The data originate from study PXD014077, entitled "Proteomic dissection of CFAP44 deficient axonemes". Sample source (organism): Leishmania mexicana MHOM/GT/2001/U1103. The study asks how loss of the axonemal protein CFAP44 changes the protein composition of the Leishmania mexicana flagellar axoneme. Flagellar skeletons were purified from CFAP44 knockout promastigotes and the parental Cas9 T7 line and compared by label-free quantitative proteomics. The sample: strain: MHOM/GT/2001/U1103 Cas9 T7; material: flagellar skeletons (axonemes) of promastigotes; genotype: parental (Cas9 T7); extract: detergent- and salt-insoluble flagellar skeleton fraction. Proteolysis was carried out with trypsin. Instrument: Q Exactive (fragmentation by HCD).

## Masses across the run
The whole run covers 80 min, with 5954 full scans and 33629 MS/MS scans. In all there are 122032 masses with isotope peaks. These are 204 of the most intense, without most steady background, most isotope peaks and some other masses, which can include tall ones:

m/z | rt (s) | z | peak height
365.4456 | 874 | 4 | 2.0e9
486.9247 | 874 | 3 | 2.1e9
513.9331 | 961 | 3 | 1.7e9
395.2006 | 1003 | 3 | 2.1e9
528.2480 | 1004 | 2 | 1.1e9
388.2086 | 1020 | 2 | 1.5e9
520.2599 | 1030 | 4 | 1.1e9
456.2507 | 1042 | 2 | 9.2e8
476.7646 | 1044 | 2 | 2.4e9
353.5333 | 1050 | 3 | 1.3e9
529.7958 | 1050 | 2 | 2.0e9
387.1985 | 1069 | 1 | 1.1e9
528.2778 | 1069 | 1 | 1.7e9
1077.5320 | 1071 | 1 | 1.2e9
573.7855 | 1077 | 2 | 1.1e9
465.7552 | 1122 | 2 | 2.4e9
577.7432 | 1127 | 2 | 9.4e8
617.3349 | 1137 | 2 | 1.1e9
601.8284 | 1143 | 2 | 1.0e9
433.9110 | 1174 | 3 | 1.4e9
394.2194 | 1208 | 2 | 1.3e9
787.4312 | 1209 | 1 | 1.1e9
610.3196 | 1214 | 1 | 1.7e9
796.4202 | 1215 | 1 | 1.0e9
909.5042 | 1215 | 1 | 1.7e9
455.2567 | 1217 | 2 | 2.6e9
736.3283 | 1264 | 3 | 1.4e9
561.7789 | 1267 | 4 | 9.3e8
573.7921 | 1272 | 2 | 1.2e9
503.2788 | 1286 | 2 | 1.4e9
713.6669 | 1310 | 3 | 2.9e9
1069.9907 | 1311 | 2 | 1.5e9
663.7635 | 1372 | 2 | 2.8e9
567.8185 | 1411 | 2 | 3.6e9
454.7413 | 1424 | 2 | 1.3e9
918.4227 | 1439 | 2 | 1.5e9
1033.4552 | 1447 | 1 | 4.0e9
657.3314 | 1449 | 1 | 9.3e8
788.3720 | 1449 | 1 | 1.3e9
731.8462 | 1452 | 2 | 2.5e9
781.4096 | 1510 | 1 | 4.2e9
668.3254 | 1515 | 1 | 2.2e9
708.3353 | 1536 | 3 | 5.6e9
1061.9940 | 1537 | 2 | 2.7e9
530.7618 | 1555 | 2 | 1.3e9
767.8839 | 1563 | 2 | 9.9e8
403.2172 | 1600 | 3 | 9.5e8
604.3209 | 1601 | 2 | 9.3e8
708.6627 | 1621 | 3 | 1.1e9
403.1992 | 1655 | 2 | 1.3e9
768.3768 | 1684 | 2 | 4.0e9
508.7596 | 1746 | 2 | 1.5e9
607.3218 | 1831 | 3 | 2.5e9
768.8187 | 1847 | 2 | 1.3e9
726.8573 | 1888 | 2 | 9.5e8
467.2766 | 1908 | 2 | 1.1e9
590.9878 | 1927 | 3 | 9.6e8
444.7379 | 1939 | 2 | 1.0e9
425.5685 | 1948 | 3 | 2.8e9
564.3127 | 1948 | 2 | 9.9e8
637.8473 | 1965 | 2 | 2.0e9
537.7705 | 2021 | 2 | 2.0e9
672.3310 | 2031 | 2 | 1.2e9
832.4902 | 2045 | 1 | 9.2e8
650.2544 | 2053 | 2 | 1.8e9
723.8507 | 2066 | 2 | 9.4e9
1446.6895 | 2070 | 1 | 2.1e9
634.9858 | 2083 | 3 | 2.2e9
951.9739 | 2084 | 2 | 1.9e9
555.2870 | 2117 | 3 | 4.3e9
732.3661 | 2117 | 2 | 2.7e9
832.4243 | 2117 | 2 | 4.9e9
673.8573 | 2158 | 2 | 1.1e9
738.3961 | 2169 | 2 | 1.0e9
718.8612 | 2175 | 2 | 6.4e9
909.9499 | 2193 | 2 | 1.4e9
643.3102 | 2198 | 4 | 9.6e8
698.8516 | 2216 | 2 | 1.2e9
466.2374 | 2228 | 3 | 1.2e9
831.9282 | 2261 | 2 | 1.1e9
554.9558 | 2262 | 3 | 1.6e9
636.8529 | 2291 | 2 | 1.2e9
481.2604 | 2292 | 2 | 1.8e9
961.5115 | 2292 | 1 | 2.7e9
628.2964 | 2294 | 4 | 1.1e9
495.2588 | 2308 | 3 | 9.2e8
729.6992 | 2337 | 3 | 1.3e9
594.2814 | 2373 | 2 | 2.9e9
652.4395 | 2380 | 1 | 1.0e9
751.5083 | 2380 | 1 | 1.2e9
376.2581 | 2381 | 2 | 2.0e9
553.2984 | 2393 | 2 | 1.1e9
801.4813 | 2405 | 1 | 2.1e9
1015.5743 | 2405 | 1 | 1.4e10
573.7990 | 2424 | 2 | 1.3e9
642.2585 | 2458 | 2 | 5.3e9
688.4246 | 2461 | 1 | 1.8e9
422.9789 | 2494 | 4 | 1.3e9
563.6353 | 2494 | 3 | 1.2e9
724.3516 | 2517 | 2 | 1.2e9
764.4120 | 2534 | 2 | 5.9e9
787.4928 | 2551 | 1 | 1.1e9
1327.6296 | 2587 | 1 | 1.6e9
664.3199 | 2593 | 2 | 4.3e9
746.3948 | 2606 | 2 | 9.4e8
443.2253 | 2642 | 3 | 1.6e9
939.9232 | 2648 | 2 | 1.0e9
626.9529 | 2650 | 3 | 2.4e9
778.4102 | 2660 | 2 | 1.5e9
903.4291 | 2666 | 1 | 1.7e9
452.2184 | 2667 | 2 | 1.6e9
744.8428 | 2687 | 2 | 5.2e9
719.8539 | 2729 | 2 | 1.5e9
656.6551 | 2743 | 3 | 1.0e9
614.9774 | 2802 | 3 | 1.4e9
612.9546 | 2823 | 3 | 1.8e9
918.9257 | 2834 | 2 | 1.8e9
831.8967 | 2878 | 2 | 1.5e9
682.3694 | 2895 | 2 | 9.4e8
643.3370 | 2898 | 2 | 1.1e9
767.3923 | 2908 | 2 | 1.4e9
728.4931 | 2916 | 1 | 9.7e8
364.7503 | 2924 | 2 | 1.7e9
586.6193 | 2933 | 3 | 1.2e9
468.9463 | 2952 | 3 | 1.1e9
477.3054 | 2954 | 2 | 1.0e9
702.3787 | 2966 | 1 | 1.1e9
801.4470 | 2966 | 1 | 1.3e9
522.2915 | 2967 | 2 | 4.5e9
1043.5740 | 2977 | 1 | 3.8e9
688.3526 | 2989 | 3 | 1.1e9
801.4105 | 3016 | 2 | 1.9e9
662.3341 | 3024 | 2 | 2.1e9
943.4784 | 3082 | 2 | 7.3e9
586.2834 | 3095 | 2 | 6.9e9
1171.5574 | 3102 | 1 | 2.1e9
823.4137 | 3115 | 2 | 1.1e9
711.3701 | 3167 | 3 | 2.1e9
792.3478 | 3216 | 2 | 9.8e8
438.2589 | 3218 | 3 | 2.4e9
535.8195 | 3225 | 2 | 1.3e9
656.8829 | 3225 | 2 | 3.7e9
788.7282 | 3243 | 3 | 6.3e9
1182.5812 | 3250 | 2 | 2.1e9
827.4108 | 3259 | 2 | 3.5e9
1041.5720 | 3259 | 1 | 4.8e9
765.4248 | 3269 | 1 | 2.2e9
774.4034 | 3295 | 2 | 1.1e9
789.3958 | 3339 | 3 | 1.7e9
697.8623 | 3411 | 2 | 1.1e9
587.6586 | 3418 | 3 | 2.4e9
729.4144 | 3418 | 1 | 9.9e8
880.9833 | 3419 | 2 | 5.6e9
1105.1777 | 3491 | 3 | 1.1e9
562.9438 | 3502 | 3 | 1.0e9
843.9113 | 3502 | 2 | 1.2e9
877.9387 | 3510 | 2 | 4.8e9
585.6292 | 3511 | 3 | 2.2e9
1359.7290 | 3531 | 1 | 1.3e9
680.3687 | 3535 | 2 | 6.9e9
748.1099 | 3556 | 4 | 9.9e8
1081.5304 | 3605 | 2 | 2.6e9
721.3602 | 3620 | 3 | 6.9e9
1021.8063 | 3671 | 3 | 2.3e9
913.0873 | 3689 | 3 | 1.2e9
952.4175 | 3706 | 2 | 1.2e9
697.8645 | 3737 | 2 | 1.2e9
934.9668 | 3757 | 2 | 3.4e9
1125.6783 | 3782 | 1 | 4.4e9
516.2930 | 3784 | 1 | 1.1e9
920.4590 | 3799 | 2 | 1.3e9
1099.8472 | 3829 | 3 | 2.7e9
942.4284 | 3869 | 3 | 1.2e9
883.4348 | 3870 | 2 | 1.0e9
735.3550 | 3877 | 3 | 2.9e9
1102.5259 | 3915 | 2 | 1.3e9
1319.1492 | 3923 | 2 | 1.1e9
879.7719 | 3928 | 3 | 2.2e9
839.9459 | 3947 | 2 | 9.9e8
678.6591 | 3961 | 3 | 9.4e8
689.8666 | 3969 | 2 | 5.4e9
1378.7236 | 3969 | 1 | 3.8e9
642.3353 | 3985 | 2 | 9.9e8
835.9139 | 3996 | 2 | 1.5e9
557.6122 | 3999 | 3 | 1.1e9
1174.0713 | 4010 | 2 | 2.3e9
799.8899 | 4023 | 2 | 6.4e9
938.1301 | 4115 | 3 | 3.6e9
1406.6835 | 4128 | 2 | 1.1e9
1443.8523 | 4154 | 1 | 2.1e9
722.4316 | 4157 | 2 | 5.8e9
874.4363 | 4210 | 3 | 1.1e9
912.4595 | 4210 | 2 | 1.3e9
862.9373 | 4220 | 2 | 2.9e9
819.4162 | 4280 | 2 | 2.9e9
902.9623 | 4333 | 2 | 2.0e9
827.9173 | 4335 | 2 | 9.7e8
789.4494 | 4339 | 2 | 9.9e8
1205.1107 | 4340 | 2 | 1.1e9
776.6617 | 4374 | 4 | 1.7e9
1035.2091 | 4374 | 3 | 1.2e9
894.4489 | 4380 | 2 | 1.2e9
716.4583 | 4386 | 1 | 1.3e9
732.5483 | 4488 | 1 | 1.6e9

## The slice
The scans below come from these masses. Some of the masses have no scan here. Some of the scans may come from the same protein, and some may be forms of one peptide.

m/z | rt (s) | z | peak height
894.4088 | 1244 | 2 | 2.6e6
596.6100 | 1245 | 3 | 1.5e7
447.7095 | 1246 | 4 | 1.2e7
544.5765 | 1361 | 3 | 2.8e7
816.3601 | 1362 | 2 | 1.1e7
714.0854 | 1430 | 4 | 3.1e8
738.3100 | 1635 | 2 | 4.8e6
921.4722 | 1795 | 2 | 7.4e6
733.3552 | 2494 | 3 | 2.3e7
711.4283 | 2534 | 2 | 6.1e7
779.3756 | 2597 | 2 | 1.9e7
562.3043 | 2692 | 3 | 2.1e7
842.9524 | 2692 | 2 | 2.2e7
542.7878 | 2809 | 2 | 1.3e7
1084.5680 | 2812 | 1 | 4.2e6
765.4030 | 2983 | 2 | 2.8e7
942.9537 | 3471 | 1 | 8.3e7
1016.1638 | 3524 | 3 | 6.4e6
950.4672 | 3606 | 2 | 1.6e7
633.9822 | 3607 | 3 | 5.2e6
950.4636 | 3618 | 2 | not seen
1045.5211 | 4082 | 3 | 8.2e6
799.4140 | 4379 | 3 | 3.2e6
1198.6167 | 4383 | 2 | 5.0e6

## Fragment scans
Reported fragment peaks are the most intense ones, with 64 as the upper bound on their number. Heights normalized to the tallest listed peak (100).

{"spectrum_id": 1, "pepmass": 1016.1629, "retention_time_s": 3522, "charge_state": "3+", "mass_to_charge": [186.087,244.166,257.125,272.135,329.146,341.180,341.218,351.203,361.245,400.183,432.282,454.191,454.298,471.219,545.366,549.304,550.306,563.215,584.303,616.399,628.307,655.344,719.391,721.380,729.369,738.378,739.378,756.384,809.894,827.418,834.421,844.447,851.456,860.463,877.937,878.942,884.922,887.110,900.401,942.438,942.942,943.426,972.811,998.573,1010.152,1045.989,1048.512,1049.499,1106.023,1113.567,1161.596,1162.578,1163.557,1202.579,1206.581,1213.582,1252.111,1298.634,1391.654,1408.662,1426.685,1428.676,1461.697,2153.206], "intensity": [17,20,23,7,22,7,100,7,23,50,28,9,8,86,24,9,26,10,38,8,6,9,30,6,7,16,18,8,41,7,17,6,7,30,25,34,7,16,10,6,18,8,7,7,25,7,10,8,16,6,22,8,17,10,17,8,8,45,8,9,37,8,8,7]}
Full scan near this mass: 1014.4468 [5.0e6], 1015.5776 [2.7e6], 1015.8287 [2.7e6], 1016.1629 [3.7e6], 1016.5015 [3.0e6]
Fragment matches:
ion	m/z
y6	719.391
y7 +D	834.421
y9 +VD	1048.512
y10 +I	1161.596
y12 +DD	1391.654
y14²⁺ +AR	809.894
b5²⁺	272.135
b14	1426.685
b16²⁺ +AR	827.418
b17²⁺ +D	884.922
b18²⁺ +D	942.438
b21²⁺ +IVD	1106.023
b22²⁺ +D	1163.557
b14-H2O	1408.662
b18²⁺ isotope	942.942
Assignment: EAADRVAIEGAEVDARDDIVDDVMTVNR at M+2 [probable, 90%]

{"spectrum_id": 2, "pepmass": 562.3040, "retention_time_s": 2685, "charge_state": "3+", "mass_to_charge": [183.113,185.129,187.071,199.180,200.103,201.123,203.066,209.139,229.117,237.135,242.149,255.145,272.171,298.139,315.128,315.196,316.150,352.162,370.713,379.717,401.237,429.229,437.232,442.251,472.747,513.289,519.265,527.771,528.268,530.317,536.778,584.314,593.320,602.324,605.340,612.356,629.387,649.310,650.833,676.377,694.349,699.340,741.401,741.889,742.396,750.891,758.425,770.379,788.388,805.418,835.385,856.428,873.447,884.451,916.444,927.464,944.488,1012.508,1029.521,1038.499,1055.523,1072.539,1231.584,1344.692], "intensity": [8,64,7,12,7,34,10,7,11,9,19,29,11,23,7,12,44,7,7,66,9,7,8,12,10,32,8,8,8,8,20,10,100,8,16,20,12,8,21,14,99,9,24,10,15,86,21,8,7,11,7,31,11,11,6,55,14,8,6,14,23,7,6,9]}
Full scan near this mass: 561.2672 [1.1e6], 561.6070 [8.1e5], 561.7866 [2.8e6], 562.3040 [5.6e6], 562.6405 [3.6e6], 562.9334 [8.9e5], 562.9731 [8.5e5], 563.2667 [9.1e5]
Fragment matches:
ion	m/z
y4	530.317
y5 +V	629.387
y5²⁺	315.196
y6 +E	758.425
y6²⁺	379.717
y7 +D	873.447
y7²⁺	437.232
y8 +A	944.488
y8²⁺	472.747
y9 +Q	1072.539
y9²⁺	536.778
y10²⁺ +L	593.320
y11²⁺ +D	650.833
y12²⁺ +S	694.349
y13²⁺ +L	750.891
b2 +AL	185.129
b9	927.464
y3-NH3	442.251
y4-NH3	513.289
y5-NH3	612.356
y6-H2O²⁺	370.713
y7-NH3	856.428
y9-NH3	1055.523
y9-H2O²⁺	527.771
y9-NH3²⁺	528.268
y10-H2O²⁺	584.314
y13-H2O²⁺	741.889
b10-H2O	1038.499
int(LS-H2O)	183.113
int(AD)	187.071
int(QA)	200.103
int(LS)	201.123
int(SD)	203.066
int(DL)	229.117
int(LQ)	242.149
int(LSD-H2O)	298.139
int(QAD)	315.128
int(LSD)	316.150
y13-H2O²⁺ isotope	742.396
Assignment: ALLSDLQADEVAQRR [confident, 99%]
Apparently also in the isolation window: HVDWNTEEAGYLPR (3+, m/z 562.93): b2 237.135, y2 272.171, b3 352.162, y5 605.340, y6 676.377, y7 805.418

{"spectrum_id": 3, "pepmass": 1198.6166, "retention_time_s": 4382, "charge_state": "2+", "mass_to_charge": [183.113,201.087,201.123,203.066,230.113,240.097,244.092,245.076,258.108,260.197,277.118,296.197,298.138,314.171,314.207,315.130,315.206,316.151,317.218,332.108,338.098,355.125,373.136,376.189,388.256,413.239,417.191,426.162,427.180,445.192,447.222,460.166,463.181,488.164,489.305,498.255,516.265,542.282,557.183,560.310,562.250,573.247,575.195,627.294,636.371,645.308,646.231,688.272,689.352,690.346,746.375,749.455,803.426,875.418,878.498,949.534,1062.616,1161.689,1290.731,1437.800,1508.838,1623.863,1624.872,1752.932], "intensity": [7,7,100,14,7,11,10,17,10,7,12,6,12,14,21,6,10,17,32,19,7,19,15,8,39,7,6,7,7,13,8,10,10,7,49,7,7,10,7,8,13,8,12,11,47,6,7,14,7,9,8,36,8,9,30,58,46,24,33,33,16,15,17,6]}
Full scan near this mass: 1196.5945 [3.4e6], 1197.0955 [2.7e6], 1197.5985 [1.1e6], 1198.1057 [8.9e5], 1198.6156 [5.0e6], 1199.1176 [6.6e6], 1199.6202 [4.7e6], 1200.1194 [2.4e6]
Fragment matches:
ion	m/z
y2 +LK	260.197
y3 +G	317.218
y4 +A	388.256
y5 +T	489.305
y6 +F	636.371
y7 +L	749.455
y8 +E	878.498
y9 +A	949.534
y10 +I	1062.616
y11 +V	1161.689
y12 +E	1290.731
y13 +F	1437.800
y14 +A	1508.838
y15 +D	1623.863
b2 +TV	201.123
b3 +L	314.207
b5 +SD	516.265
b6 +E	645.308
y15-H2O²⁺	803.426
b2-H2O	183.113
b3-H2O	296.197
b5-H2O	498.255
b6-H2O	627.294
int(AE)	201.087
int(SD)	203.066
int(TAG)	230.113
int(EQ-H2O)	240.097
int(QD)	244.092
int(DE)	245.076
int(EQ)	258.108
int(FE)	277.118
int(LSD-H2O)	298.138
int(IAE)	314.171
int(QDA)	315.130
int(LSD)	316.151
int(SDE)	332.108
int(DEQ-H2O)	355.125
int(DEQ)	373.136
int(FEV)	376.189
int(EVIA)	413.239
int(LSDE)	445.192
int(AFEV)	447.222
int(SDEQ)	460.166
int(DAFE)	463.181
int(DEQD)	488.164
y15 isotope	1624.872
Assignment: TVLSDEQDAFEVIAELFTAGLK [confident, 99%]

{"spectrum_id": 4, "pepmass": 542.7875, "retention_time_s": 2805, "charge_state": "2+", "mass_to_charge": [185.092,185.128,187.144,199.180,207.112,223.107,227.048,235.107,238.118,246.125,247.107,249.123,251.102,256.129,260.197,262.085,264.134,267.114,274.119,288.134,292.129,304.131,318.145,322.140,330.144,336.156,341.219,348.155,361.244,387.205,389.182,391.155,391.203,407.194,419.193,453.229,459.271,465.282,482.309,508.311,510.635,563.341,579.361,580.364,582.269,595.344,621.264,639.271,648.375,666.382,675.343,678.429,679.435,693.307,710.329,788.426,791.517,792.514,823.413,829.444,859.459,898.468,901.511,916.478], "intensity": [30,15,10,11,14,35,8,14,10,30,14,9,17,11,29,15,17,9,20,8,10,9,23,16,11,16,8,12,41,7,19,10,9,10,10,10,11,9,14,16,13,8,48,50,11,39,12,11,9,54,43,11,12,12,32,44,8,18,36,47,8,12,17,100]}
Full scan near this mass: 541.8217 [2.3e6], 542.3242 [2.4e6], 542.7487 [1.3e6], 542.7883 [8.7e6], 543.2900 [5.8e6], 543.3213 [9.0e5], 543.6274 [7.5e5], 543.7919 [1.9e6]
Fragment matches:
ion	m/z
y2 +LK	260.197
y3 +T	361.244
y4 +F	508.311
y5 +S	595.344
y6 +A	666.382
y7 +Y	829.444
y8 +S	916.478
b3 +APS	256.129
b4 +Y	419.193
y6-H2O	648.375
y8-H2O	898.468
b3-H2O	238.118
int(SYA-H2O)	304.131
int(SFT-H2O)	318.145
int(SYA)	322.140
int(PSY-H2O)	330.144
int(SFT)	336.156
int(PSY)	348.155
int(ASFT)	407.194
Assignment: APSYASFTLK [confident, 99%]
Apparently also in the isolation window: QYIVPPPIR (2+, m/z 541.82): b2 292.129, y4 482.309, y5 579.361, y6 678.429, y7 791.517

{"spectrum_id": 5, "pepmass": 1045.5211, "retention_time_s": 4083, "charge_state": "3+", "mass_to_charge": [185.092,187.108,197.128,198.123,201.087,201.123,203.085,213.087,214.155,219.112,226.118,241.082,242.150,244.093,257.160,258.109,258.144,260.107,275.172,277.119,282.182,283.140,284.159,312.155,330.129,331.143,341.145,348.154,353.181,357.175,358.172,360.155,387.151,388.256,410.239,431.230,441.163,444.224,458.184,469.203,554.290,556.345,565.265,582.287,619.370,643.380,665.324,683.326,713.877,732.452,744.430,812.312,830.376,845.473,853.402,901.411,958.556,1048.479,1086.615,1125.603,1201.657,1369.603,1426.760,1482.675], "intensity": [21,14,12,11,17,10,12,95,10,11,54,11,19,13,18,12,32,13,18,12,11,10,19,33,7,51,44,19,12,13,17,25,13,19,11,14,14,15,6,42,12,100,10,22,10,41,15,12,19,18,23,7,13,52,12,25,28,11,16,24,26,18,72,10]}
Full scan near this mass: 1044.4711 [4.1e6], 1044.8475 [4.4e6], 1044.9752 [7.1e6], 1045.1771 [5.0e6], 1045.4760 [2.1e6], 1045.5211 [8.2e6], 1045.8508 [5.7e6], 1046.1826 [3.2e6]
Fragment matches:
ion	m/z
y2 +QK	275.172
y3 +L	388.256
y5 +PA	556.345
y6 +S	643.380
y7 +T	744.430
y8 +T	845.473
y9 +L	958.556
y10 +Q	1086.615
y11 +D	1201.657
y13 +PQ	1426.760
y13²⁺	713.877
b2 +AM	203.085
b3 +Q	331.143
b4 +I	444.224
b7 +QEE	830.376
b8 +A	901.411
b9 +F	1048.479
y2-H2O	257.160
y2-NH3	258.144
b6-H2O	683.326
int(SP)	185.092
int(VP)	197.128
int(PQ-CO)	198.123
int(EA)	201.087
int(PD)	213.087
int(QI-CO)	214.155
int(AF)	219.112
int(PQ)	226.118
int(QI)	242.150
int(QD)	244.093
int(QE)	258.109
int(MQ)	260.107
int(EF)	277.119
int(PAL)	282.182
int(PDV)	312.155
int(EEA)	330.129
int(PQD)	341.145
int(EAF)	348.154
int(DQL)	357.175
int(FPD)	360.155
int(QEE)	387.151
int(PALQ)	410.239
int(PQDQ)	469.203
int(PQDQL)	582.287
Assignment: AMQIQEEAFAEFPDVPQDQLTTSPALQK at M+2 [confident, 99%]

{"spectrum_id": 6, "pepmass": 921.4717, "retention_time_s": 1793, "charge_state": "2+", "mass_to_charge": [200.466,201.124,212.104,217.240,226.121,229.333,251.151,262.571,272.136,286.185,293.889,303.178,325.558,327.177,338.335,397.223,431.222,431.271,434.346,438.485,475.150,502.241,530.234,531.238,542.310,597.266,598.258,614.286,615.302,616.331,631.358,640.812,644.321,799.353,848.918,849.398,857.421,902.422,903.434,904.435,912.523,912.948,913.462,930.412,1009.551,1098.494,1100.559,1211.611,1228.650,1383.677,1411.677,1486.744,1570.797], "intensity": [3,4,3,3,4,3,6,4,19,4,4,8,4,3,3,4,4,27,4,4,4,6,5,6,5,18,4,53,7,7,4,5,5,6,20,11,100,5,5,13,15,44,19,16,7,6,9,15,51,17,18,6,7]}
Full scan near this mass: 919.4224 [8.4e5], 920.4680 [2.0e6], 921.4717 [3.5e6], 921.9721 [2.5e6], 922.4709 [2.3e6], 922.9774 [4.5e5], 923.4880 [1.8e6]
Fragment matches:
ion	m/z
y3 +QRK	431.271
y5 +AE	631.358
y8 +PAL	912.523
y11 +AMN	1228.650
y14 +LND	1570.797
b2 +RD	272.136
b5 +LND	614.286
b8 +AMN	930.412
b10 +PA	1098.494
b13 +LAE	1411.677
y2-NH3	286.185
y4-H2O	542.310
y9-NH3	1009.551
y11-NH3	1211.611
b5-NH3	597.266
b7-NH3	799.353
a13	1383.677
precursor-NH3²⁺	912.948
int(NP)	212.104
Assignment: RDLNDAMNPALAEQRK [probable, 90%]

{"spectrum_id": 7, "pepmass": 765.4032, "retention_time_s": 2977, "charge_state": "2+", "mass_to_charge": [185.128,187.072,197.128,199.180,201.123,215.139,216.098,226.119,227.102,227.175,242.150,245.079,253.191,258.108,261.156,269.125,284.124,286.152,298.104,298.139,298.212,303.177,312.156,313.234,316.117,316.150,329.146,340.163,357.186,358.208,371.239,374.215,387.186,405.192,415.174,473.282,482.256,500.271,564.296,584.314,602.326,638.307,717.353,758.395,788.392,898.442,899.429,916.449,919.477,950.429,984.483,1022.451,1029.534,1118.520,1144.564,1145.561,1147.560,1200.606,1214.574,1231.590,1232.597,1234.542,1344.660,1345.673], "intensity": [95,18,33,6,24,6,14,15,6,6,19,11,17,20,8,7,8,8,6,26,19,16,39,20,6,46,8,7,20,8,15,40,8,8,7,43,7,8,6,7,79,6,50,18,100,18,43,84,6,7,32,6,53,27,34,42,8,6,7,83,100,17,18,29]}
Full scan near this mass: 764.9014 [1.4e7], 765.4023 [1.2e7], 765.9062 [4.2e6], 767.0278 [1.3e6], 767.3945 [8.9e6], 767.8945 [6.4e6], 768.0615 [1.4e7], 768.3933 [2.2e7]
Fragment matches:
ion	m/z
y2 +QR	303.177
y3 +A	374.215
y4 +V	473.282
y5 +E	602.326
y6 +D	717.353
y7 +A	788.392
y8 +Q	916.449
y9 +L	1029.534
y10 +D	1144.564
y11 +S	1231.590
b2 +AL	185.128
b3 +L	298.212
b5 +SD	500.271
y2-NH3	286.152
y3-NH3	357.186
y5-H2O	584.314
y8-H2O	898.442
y8-NH3	899.429
y11-NH3	1214.574
b5-H2O	482.256
int(AD)	187.072
int(LL-CO)	199.180
int(LS)	201.123
int(LL)	227.175
int(LQ)	242.150
int(DE)	245.079
int(LSD-H2O)	298.139
int(LSD)	316.150
y10 isotope	1145.561
y11 isotope	1232.597
Assignment: ALLSDLQADEVAQR at M+1 [confident, 99%]

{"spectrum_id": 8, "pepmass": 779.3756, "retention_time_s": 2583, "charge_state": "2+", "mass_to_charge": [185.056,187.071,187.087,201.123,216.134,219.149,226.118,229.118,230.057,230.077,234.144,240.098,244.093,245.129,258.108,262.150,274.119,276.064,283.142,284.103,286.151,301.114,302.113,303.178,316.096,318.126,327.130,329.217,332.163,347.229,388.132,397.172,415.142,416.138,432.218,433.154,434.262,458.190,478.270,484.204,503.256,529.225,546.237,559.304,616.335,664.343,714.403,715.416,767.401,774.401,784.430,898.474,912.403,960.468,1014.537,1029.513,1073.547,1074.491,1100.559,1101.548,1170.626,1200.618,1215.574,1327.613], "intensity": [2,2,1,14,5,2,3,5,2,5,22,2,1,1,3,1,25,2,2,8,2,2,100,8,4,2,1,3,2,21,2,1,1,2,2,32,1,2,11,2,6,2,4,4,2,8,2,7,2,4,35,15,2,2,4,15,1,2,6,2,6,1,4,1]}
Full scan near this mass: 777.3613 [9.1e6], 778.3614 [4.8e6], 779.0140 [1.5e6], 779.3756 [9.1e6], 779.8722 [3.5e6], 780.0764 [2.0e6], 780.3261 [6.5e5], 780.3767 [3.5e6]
Fragment matches:
ion	m/z
y2 +QR	303.178
y3 +E	432.218
y4 +A	503.256
y5 +L	616.335
y7 +PA	784.430
y8 +N	898.474
y9 +M	1029.513
y10 +A	1100.559
y11 +D	1215.574
b2 +DL	229.118
b4 +ND	458.190
b5 +A	529.225
y2-NH3	286.151
y7-NH3	767.401
a2	201.123
int(NPA)	283.142
int(NDA)	301.114
Assignment: DLNDAMNPALAEQR [probable, 90%]

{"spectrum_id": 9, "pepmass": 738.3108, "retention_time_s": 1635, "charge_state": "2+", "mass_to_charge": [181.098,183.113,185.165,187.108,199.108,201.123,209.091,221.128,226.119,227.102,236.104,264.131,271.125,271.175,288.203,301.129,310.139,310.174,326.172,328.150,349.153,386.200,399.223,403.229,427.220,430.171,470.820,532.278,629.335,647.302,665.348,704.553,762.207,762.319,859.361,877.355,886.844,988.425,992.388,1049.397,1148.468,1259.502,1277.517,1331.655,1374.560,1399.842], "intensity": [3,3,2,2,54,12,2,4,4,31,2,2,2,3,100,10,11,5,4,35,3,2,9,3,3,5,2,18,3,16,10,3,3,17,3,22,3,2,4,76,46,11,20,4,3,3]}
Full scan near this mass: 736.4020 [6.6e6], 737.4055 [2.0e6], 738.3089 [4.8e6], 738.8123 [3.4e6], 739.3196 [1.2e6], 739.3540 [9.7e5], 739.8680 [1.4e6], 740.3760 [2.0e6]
Fragment matches:
ion	m/z
y2 +LR	288.203
y3 +D	403.229
y4 +E	532.278
y5 +D	647.302
y6 +D	762.319
y7 +D	877.355
y8 +D	992.388
y9 +G	1049.397
y10 +V	1148.468
y11 +E	1277.517
y12 +P	1374.560
b2 +TP	199.108
b3 +E	328.150
b4 +V	427.220
y2-NH3	271.175
y3-NH3	386.200
y7-H2O²⁺	430.171
y11-H2O	1259.502
b2-H2O	181.098
b3-H2O	310.139
a4	399.223
int(PE-H2O)	209.091
int(PE)	227.102
int(PEV)	326.172
Assignment: TPEVGDDDDEDLR [confident, 99%]

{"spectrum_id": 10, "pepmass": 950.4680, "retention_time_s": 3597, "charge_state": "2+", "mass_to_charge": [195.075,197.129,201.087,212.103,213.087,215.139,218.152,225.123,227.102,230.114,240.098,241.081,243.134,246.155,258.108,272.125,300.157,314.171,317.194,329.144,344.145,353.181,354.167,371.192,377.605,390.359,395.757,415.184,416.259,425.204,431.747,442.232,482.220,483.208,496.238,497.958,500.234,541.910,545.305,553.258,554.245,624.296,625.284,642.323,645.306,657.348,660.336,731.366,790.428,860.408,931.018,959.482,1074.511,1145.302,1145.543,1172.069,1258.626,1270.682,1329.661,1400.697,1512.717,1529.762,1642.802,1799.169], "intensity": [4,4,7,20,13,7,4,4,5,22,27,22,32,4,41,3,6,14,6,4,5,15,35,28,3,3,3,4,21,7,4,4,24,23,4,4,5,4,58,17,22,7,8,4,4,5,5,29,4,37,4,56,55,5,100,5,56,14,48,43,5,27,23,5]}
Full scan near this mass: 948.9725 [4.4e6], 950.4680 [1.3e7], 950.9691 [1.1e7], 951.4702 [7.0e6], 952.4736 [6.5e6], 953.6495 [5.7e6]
Fragment matches:
ion	m/z
y2 +AR	246.155
y3 +A	317.194
y4 +V	416.259
y5 +E	545.305
y6 +D	660.336
y7 +A	731.366
y8 +E	860.408
y9 +V	959.482
y10 +D	1074.511
y11 +A	1145.543
y12 +L	1258.626
y13 +A	1329.661
y14 +A	1400.697
y15 +E	1529.762
b2 +QE	258.108
b3 +L	371.192
b4 +E	500.234
y6-H2O	642.323
y15-NH3	1512.717
b2-H2O	240.098
b2-NH3	241.081
b3-H2O	353.181
b3-NH3	354.167
b4-H2O	482.220
b4-NH3	483.208
b5-H2O	553.258
b5-NH3	554.245
b6-H2O	624.296
b6-NH3	625.284
a2	230.114
int(EA)	201.087
int(EL-CO)	215.139
int(EL-H2O)	225.123
int(EL)	243.134
int(EAA)	272.125
int(LAD)	300.157
int(LEA)	314.171
int(DVE)	344.145
int(ADVE)	415.184
Assignment: QELEAALADVEADEVAAR [confident, 99%]

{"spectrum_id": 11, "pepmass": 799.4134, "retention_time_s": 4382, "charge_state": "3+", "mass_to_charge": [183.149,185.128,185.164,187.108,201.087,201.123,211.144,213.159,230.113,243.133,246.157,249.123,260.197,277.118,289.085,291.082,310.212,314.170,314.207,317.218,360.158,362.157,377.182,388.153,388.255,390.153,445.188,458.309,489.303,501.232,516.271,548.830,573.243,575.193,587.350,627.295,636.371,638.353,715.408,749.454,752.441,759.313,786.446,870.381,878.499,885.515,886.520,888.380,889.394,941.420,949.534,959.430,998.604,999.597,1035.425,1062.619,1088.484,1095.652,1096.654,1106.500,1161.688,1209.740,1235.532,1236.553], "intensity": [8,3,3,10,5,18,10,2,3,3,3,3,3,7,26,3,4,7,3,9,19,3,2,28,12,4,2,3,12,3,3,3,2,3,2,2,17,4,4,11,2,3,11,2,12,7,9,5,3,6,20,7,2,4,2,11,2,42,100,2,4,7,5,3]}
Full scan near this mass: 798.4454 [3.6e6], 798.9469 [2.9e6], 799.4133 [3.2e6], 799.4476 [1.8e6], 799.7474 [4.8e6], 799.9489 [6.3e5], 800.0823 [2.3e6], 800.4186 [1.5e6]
The same neutral mass as scan 3, at another charge and at about the same time. The peaks in common include scan 3's y4, y5, y6, y7, y8, y9, y10 and y11.
Fragment matches:
ion	m/z
y2 +LK	260.197
y3 +G	317.218
y4 +A	388.255
y5 +T	489.303
y6 +F	636.371
y7 +L	749.454
y8 +E	878.499
y9 +A	949.534
y10 +I	1062.619
y11 +V	1161.688
b2 +TV	201.123
b3 +L	314.207
b5 +SD	516.271
b9	959.430
b10 +F	1106.500
b11 +E	1235.532
b6-H2O	627.295
b8-H2O	870.381
b9-H2O	941.420
b10-H2O	1088.484
int(TAG)	230.113
int(IAE)	314.170
int(FTAG)	377.182
Assignment: TVLSDEQDAFEVIAELFTAGLK [confident, 99%]

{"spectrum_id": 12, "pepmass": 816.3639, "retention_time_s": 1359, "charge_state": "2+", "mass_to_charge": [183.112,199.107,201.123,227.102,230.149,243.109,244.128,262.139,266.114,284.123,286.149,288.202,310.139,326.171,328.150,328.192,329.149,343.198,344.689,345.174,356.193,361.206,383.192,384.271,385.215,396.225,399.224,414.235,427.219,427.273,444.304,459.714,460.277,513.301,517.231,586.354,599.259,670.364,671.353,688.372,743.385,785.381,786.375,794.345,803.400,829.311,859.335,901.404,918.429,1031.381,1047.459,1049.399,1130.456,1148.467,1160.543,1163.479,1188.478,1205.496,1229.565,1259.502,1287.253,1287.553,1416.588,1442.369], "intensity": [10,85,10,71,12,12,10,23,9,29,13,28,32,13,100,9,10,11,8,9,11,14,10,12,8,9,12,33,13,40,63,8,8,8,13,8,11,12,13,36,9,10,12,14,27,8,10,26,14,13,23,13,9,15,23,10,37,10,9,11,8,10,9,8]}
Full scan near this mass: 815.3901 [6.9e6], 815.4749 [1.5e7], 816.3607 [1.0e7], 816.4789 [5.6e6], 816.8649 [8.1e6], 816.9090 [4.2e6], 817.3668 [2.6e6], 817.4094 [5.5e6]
Against scan 9, this peptide measures about 156.11 Da heavier. Recurring here: scan 9's b2, b3 and b4. Moved by the same mass: that scan's y2 to 444.304 (y3 here), y4 to 688.372 (y5 here), y5 to 803.400 (y6 here), y6 to 918.429 (y7 here), y9 to 1205.496 (y10 here).
Fragment matches:
ion	m/z
y3 +LRR	444.304
y5 +ED	688.372
y6 +D	803.400
y7 +D	918.429
y7²⁺	459.714
y8²⁺ +D	517.231
y9 +D	1148.467
y10 +G	1205.496
b2 +TP	199.107
b3 +E	328.150
b4 +V	427.219
b6 +GD	599.259
b8 +DD	829.311
y3-NH3	427.273
y5-H2O	670.364
y5-NH3	671.353
y6-H2O	785.381
y6-NH3	786.375
y7-NH3	901.404
y9-H2O	1130.456
y10-NH3	1188.478
y11-NH3	1287.553
y12-NH3	1416.588
b3-H2O	310.139
a4	399.224
int(PE)	227.102
int(PEV)	326.171
int(PEVG)	383.192
Assignment: TPEVGDDDDEDLRR [confident, 99%]
Apparently also in the isolation window: SGVTKLDEAQENVDK (2+, m/z 816.91): b3 244.128, y2 262.139, b4 345.174, y3 361.206, b6 586.354, y9 1047.459, y10 1160.543

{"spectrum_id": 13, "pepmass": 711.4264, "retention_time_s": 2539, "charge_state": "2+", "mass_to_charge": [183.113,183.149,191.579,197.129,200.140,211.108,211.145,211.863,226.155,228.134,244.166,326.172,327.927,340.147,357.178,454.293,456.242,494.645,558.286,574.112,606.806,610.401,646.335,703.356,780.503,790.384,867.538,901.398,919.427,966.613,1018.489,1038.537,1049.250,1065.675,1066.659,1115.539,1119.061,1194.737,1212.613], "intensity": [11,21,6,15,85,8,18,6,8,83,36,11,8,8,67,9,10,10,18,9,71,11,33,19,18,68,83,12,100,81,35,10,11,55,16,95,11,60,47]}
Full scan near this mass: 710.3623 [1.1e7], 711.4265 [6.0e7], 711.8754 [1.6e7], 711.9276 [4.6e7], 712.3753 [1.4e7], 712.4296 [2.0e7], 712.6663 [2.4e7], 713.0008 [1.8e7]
Fragment matches:
ion	m/z
y2 +PK	244.166
y5 +RPL	610.401
y7 +VA	780.503
y8 +S	867.538
y9 +V	966.613
y10 +V	1065.675
y11 +E	1194.737
b2 +NL	228.134
b3 +E	357.178
b4 +V	456.242
y2-H2O	226.155
b2-NH3	211.108
b3-NH3	340.147
a2	200.140
Assignment: NLEVVSVARPLPK [confident, 99%]
Apparently also in the isolation window: PLPPVESGPAAMTR (2+, m/z 711.87): b2 211.145, y6 646.335, y7 703.356, y8 790.384, y9 919.427

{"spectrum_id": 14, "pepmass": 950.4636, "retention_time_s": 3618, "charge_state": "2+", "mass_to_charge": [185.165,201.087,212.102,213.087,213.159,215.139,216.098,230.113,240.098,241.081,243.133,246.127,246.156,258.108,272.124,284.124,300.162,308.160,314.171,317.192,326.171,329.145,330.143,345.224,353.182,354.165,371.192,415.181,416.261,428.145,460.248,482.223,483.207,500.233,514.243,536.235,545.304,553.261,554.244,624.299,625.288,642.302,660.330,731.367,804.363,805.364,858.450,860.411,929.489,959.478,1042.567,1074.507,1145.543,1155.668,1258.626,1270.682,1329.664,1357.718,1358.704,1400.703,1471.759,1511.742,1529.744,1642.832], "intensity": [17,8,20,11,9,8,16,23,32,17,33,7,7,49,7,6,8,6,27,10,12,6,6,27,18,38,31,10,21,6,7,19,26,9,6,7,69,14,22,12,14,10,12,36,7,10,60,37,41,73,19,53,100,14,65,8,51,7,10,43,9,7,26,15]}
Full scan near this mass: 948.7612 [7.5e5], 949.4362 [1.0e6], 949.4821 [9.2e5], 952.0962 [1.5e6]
Same precursor as scan 10 and at about the same time. The peaks in common include that scan's y8, y9, y10, y11, y12, y13, y14 and y15.
Fragment matches:
ion	m/z
y2 +AR	246.156
y3 +A	317.192
y4 +V	416.261
y5 +E	545.304
y6 +D	660.330
y7 +A	731.367
y8 +E	860.411
y9 +V	959.478
y10 +D	1074.507
y11 +A	1145.543
y12 +L	1258.626
y13 +A	1329.664
y14 +A	1400.703
y15 +E	1529.744
y16 +L	1642.832
b2 +QE	258.108
b3 +L	371.192
b4 +E	500.233
y15-H2O	1511.742
b2-H2O	240.098
b2-NH3	241.081
b3-H2O	353.182
b3-NH3	354.165
b4-H2O	482.223
b4-NH3	483.207
b5-H2O	553.261
b5-NH3	554.244
b6-H2O	624.299
b6-NH3	625.288
a2	230.113
int(EA)	201.087
int(EL-CO)	215.139
int(EL)	243.133
int(EAA)	272.124
int(LEA)	314.171
int(ADVE)	415.181
Assignment: QELEAALADVEADEVAAR [probable, 90%]

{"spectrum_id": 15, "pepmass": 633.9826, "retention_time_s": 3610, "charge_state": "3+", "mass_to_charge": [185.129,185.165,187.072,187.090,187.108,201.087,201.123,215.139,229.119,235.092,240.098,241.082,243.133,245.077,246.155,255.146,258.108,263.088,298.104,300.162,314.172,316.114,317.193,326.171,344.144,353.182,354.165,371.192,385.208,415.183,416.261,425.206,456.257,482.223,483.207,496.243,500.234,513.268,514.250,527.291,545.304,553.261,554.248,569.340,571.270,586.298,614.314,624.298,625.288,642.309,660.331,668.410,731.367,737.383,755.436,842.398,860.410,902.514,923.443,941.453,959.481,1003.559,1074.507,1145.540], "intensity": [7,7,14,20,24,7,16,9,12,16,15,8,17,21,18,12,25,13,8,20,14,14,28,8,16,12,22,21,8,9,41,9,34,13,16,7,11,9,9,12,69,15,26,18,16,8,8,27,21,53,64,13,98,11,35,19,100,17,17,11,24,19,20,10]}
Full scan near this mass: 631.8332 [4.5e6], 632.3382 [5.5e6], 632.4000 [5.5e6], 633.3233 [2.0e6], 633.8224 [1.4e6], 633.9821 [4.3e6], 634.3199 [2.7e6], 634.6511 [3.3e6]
The same neutral mass as scan 10, in a different charge state and at about the same time. Shared peaks include scan 10's y4, y5, y6, y7, y8, y9, y10 and y11.
Fragment matches:
ion	m/z
y2 +AR	246.155
y3 +A	317.193
y4 +V	416.261
y5 +E	545.304
y6 +D	660.331
y7 +A	731.367
y8 +E	860.410
y9 +V	959.481
y10 +D	1074.507
y11 +A	1145.540
b2 +QE	258.108
b3 +L	371.192
b4 +E	500.234
b5 +A	571.270
b6 +A	642.309
b9 +LAD	941.453
y3-NH3	300.162
y5-H2O	527.291
y8-H2O	842.398
b2-H2O	240.098
b2-NH3	241.082
b3-H2O	353.182
b3-NH3	354.165
b4-H2O	482.223
b4-NH3	483.207
b5-H2O	553.261
b5-NH3	554.248
b6-H2O	624.298
b6-NH3	625.288
b7-H2O	737.383
b9-H2O	923.443
a6	614.314
int(AL)	185.129
int(AD)	187.072
int(EA)	201.087
int(VE-CO)	201.123
int(EL-CO)	215.139
int(VE)	229.119
int(EL)	243.133
int(DE)	245.077
int(EAD-H2O)	298.104
int(LEA)	314.172
int(EAD)	316.114
int(DVE)	344.144
int(LEAA)	385.208
int(ADVE)	415.183
Assignment: QELEAALADVEADEVAAR [confident, 99%]

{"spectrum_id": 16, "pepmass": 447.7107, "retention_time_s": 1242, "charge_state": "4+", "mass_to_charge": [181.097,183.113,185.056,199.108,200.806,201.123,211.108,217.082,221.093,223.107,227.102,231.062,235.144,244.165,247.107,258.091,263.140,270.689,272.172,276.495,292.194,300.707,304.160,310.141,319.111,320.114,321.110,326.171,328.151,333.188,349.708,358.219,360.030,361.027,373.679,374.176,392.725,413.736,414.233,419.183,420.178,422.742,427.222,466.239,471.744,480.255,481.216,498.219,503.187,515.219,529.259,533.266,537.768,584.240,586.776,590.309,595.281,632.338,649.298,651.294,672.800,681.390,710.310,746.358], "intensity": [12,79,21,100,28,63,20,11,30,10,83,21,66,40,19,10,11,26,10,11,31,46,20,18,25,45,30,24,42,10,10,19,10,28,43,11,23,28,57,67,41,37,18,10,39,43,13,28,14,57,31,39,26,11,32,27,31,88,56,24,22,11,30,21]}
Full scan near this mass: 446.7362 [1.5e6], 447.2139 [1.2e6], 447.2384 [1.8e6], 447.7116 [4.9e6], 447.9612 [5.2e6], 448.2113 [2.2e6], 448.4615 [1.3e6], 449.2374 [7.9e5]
Against scan 12, this peptide measures about 156.10 Da heavier. The peaks in common include that scan's b2, b3 and b4. Shifted by that mass, divided by the ion's charge: scan 12's y7²⁺ to 537.768 (y8²⁺ here), y8²⁺ to 595.281 (y9²⁺ here).
Fragment matches:
ion	m/z
y3²⁺ +RRR	244.165
y4²⁺ +L	300.707
y4³⁺	200.806
y5²⁺ +D	358.219
y6²⁺ +E	422.742
y7²⁺ +D	480.255
y8²⁺ +D	537.768
y9²⁺ +D	595.281
b2 +TP	199.108
b3 +E	328.151
b4 +V	427.222
y4-NH3²⁺	292.194
y5-NH3²⁺	349.708
y6-H2O²⁺	413.736
y6-NH3²⁺	414.233
y7-NH3²⁺	471.744
y8-NH3²⁺	529.259
b2-H2O	181.097
b3-H2O	310.141
int(PEV)	326.171
int(PEVGD)	498.219
Assignment: TPEVGDDDDEDLRRR [confident, 99%]

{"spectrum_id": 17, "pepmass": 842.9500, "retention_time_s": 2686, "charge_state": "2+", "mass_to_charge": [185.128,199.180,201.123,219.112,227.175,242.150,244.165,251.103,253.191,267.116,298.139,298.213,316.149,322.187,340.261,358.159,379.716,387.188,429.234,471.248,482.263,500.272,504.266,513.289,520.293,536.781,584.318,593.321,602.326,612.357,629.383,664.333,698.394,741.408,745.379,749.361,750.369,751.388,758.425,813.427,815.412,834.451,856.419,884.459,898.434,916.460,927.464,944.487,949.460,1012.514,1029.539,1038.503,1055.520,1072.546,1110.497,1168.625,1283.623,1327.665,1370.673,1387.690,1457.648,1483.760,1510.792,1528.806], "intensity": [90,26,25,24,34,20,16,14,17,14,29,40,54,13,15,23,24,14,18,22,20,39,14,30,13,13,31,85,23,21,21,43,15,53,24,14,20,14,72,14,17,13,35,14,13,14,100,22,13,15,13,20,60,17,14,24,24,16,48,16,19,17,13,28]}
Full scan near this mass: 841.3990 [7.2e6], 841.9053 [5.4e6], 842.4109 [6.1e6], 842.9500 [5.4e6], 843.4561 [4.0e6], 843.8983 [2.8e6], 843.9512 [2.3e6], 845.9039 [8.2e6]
Same neutral mass as scan 2, at another charge and at about the same time. Shared peaks include scan 2's b2, b9, y5, y6, y8, y9, y9²⁺ and y10²⁺.
Fragment matches:
ion	m/z
y5	629.383
y6 +E	758.425
y8 +AD	944.487
y9 +Q	1072.546
y9²⁺	536.781
y10²⁺ +L	593.321
y12 +SD	1387.690
b2 +AL	185.128
b3 +L	298.213
b5 +SD	500.272
b7 +LQ	741.408
b9 +AD	927.464
b14	1510.792
y4-NH3	513.289
y5-NH3	612.357
y7-NH3	856.419
y9-NH3	1055.520
y10-H2O²⁺	584.318
y11-NH3	1283.623
y12-NH3	1370.673
y13-NH3	1483.760
b5-H2O	482.263
b10-H2O	1038.503
precursor-NH3²⁺	834.451
int(LL-CO)	199.180
int(LS)	201.123
int(LL)	227.175
int(LQ)	242.150
int(LSD-H2O)	298.139
int(LSD)	316.149
int(LLSD)	429.234
Assignment: ALLSDLQADEVAQRR [confident, 99%]

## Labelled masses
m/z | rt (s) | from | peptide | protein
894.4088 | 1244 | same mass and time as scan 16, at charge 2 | TPEVGDDDDEDLRRR | PDZ domain-containing protein (E9AP12)
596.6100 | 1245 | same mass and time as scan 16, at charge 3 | TPEVGDDDDEDLRRR | PDZ domain-containing protein (E9AP12)
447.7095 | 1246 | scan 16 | TPEVGDDDDEDLRRR | PDZ domain-containing protein (E9AP12)
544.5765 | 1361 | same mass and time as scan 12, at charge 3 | TPEVGDDDDEDLRR | PDZ domain-containing protein (E9AP12)
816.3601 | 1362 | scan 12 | TPEVGDDDDEDLRR | PDZ domain-containing protein (E9AP12)
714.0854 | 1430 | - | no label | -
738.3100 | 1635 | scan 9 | TPEVGDDDDEDLR | PDZ domain-containing protein (E9AP12)
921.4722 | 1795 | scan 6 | RDLNDAMNPALAEQRK | PDZ domain-containing protein (E9AP12)
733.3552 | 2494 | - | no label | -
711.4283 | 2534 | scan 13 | NLEVVSVARPLPK | PDZ domain-containing protein (E9AP12)
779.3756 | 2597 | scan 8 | DLNDAMNPALAEQR | PDZ domain-containing protein (E9AP12)
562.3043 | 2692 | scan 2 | ALLSDLQADEVAQRR | PDZ domain-containing protein (E9AP12)
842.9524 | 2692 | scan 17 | ALLSDLQADEVAQRR | PDZ domain-containing protein (E9AP12)
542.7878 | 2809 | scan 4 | APSYASFTLK | PDZ domain-containing protein (E9AP12)
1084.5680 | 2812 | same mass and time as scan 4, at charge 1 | APSYASFTLK | PDZ domain-containing protein (E9AP12)
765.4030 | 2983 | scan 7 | ALLSDLQADEVAQR at M+1 | PDZ domain-containing protein (E9AP12)
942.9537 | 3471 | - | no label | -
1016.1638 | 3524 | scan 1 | EAADRVAIEGAEVDARDDIVDDVMTVNR at M+2 | PDZ domain-containing protein (E9AP12)
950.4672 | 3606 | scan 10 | QELEAALADVEADEVAAR | PDZ domain-containing protein (E9AP12)
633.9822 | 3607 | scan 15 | QELEAALADVEADEVAAR | PDZ domain-containing protein (E9AP12)
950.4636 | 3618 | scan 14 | QELEAALADVEADEVAAR | PDZ domain-containing protein (E9AP12)
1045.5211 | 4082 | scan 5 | AMQIQEEAFAEFPDVPQDQLTTSPALQK at M+2 | PDZ domain-containing protein (E9AP12)
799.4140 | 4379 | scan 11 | TVLSDEQDAFEVIAELFTAGLK | PDZ domain-containing protein (E9AP12)
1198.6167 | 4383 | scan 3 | TVLSDEQDAFEVIAELFTAGLK | PDZ domain-containing protein (E9AP12)

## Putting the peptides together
- Scans 1, 2, 3, 4, 5, 6, 7, 8, 9, 10, 11, 12, 13, 14, 15, 16 and 17: 13 peptides of PDZ domain-containing protein (LMXM_12_1120, E9AP12). These scans cover residues 914-929, 952-969, 998-1022, 1044-1071, 1097-1118, 1124-1138, 1180-1192 and 1228-1255 of its 1283 residues.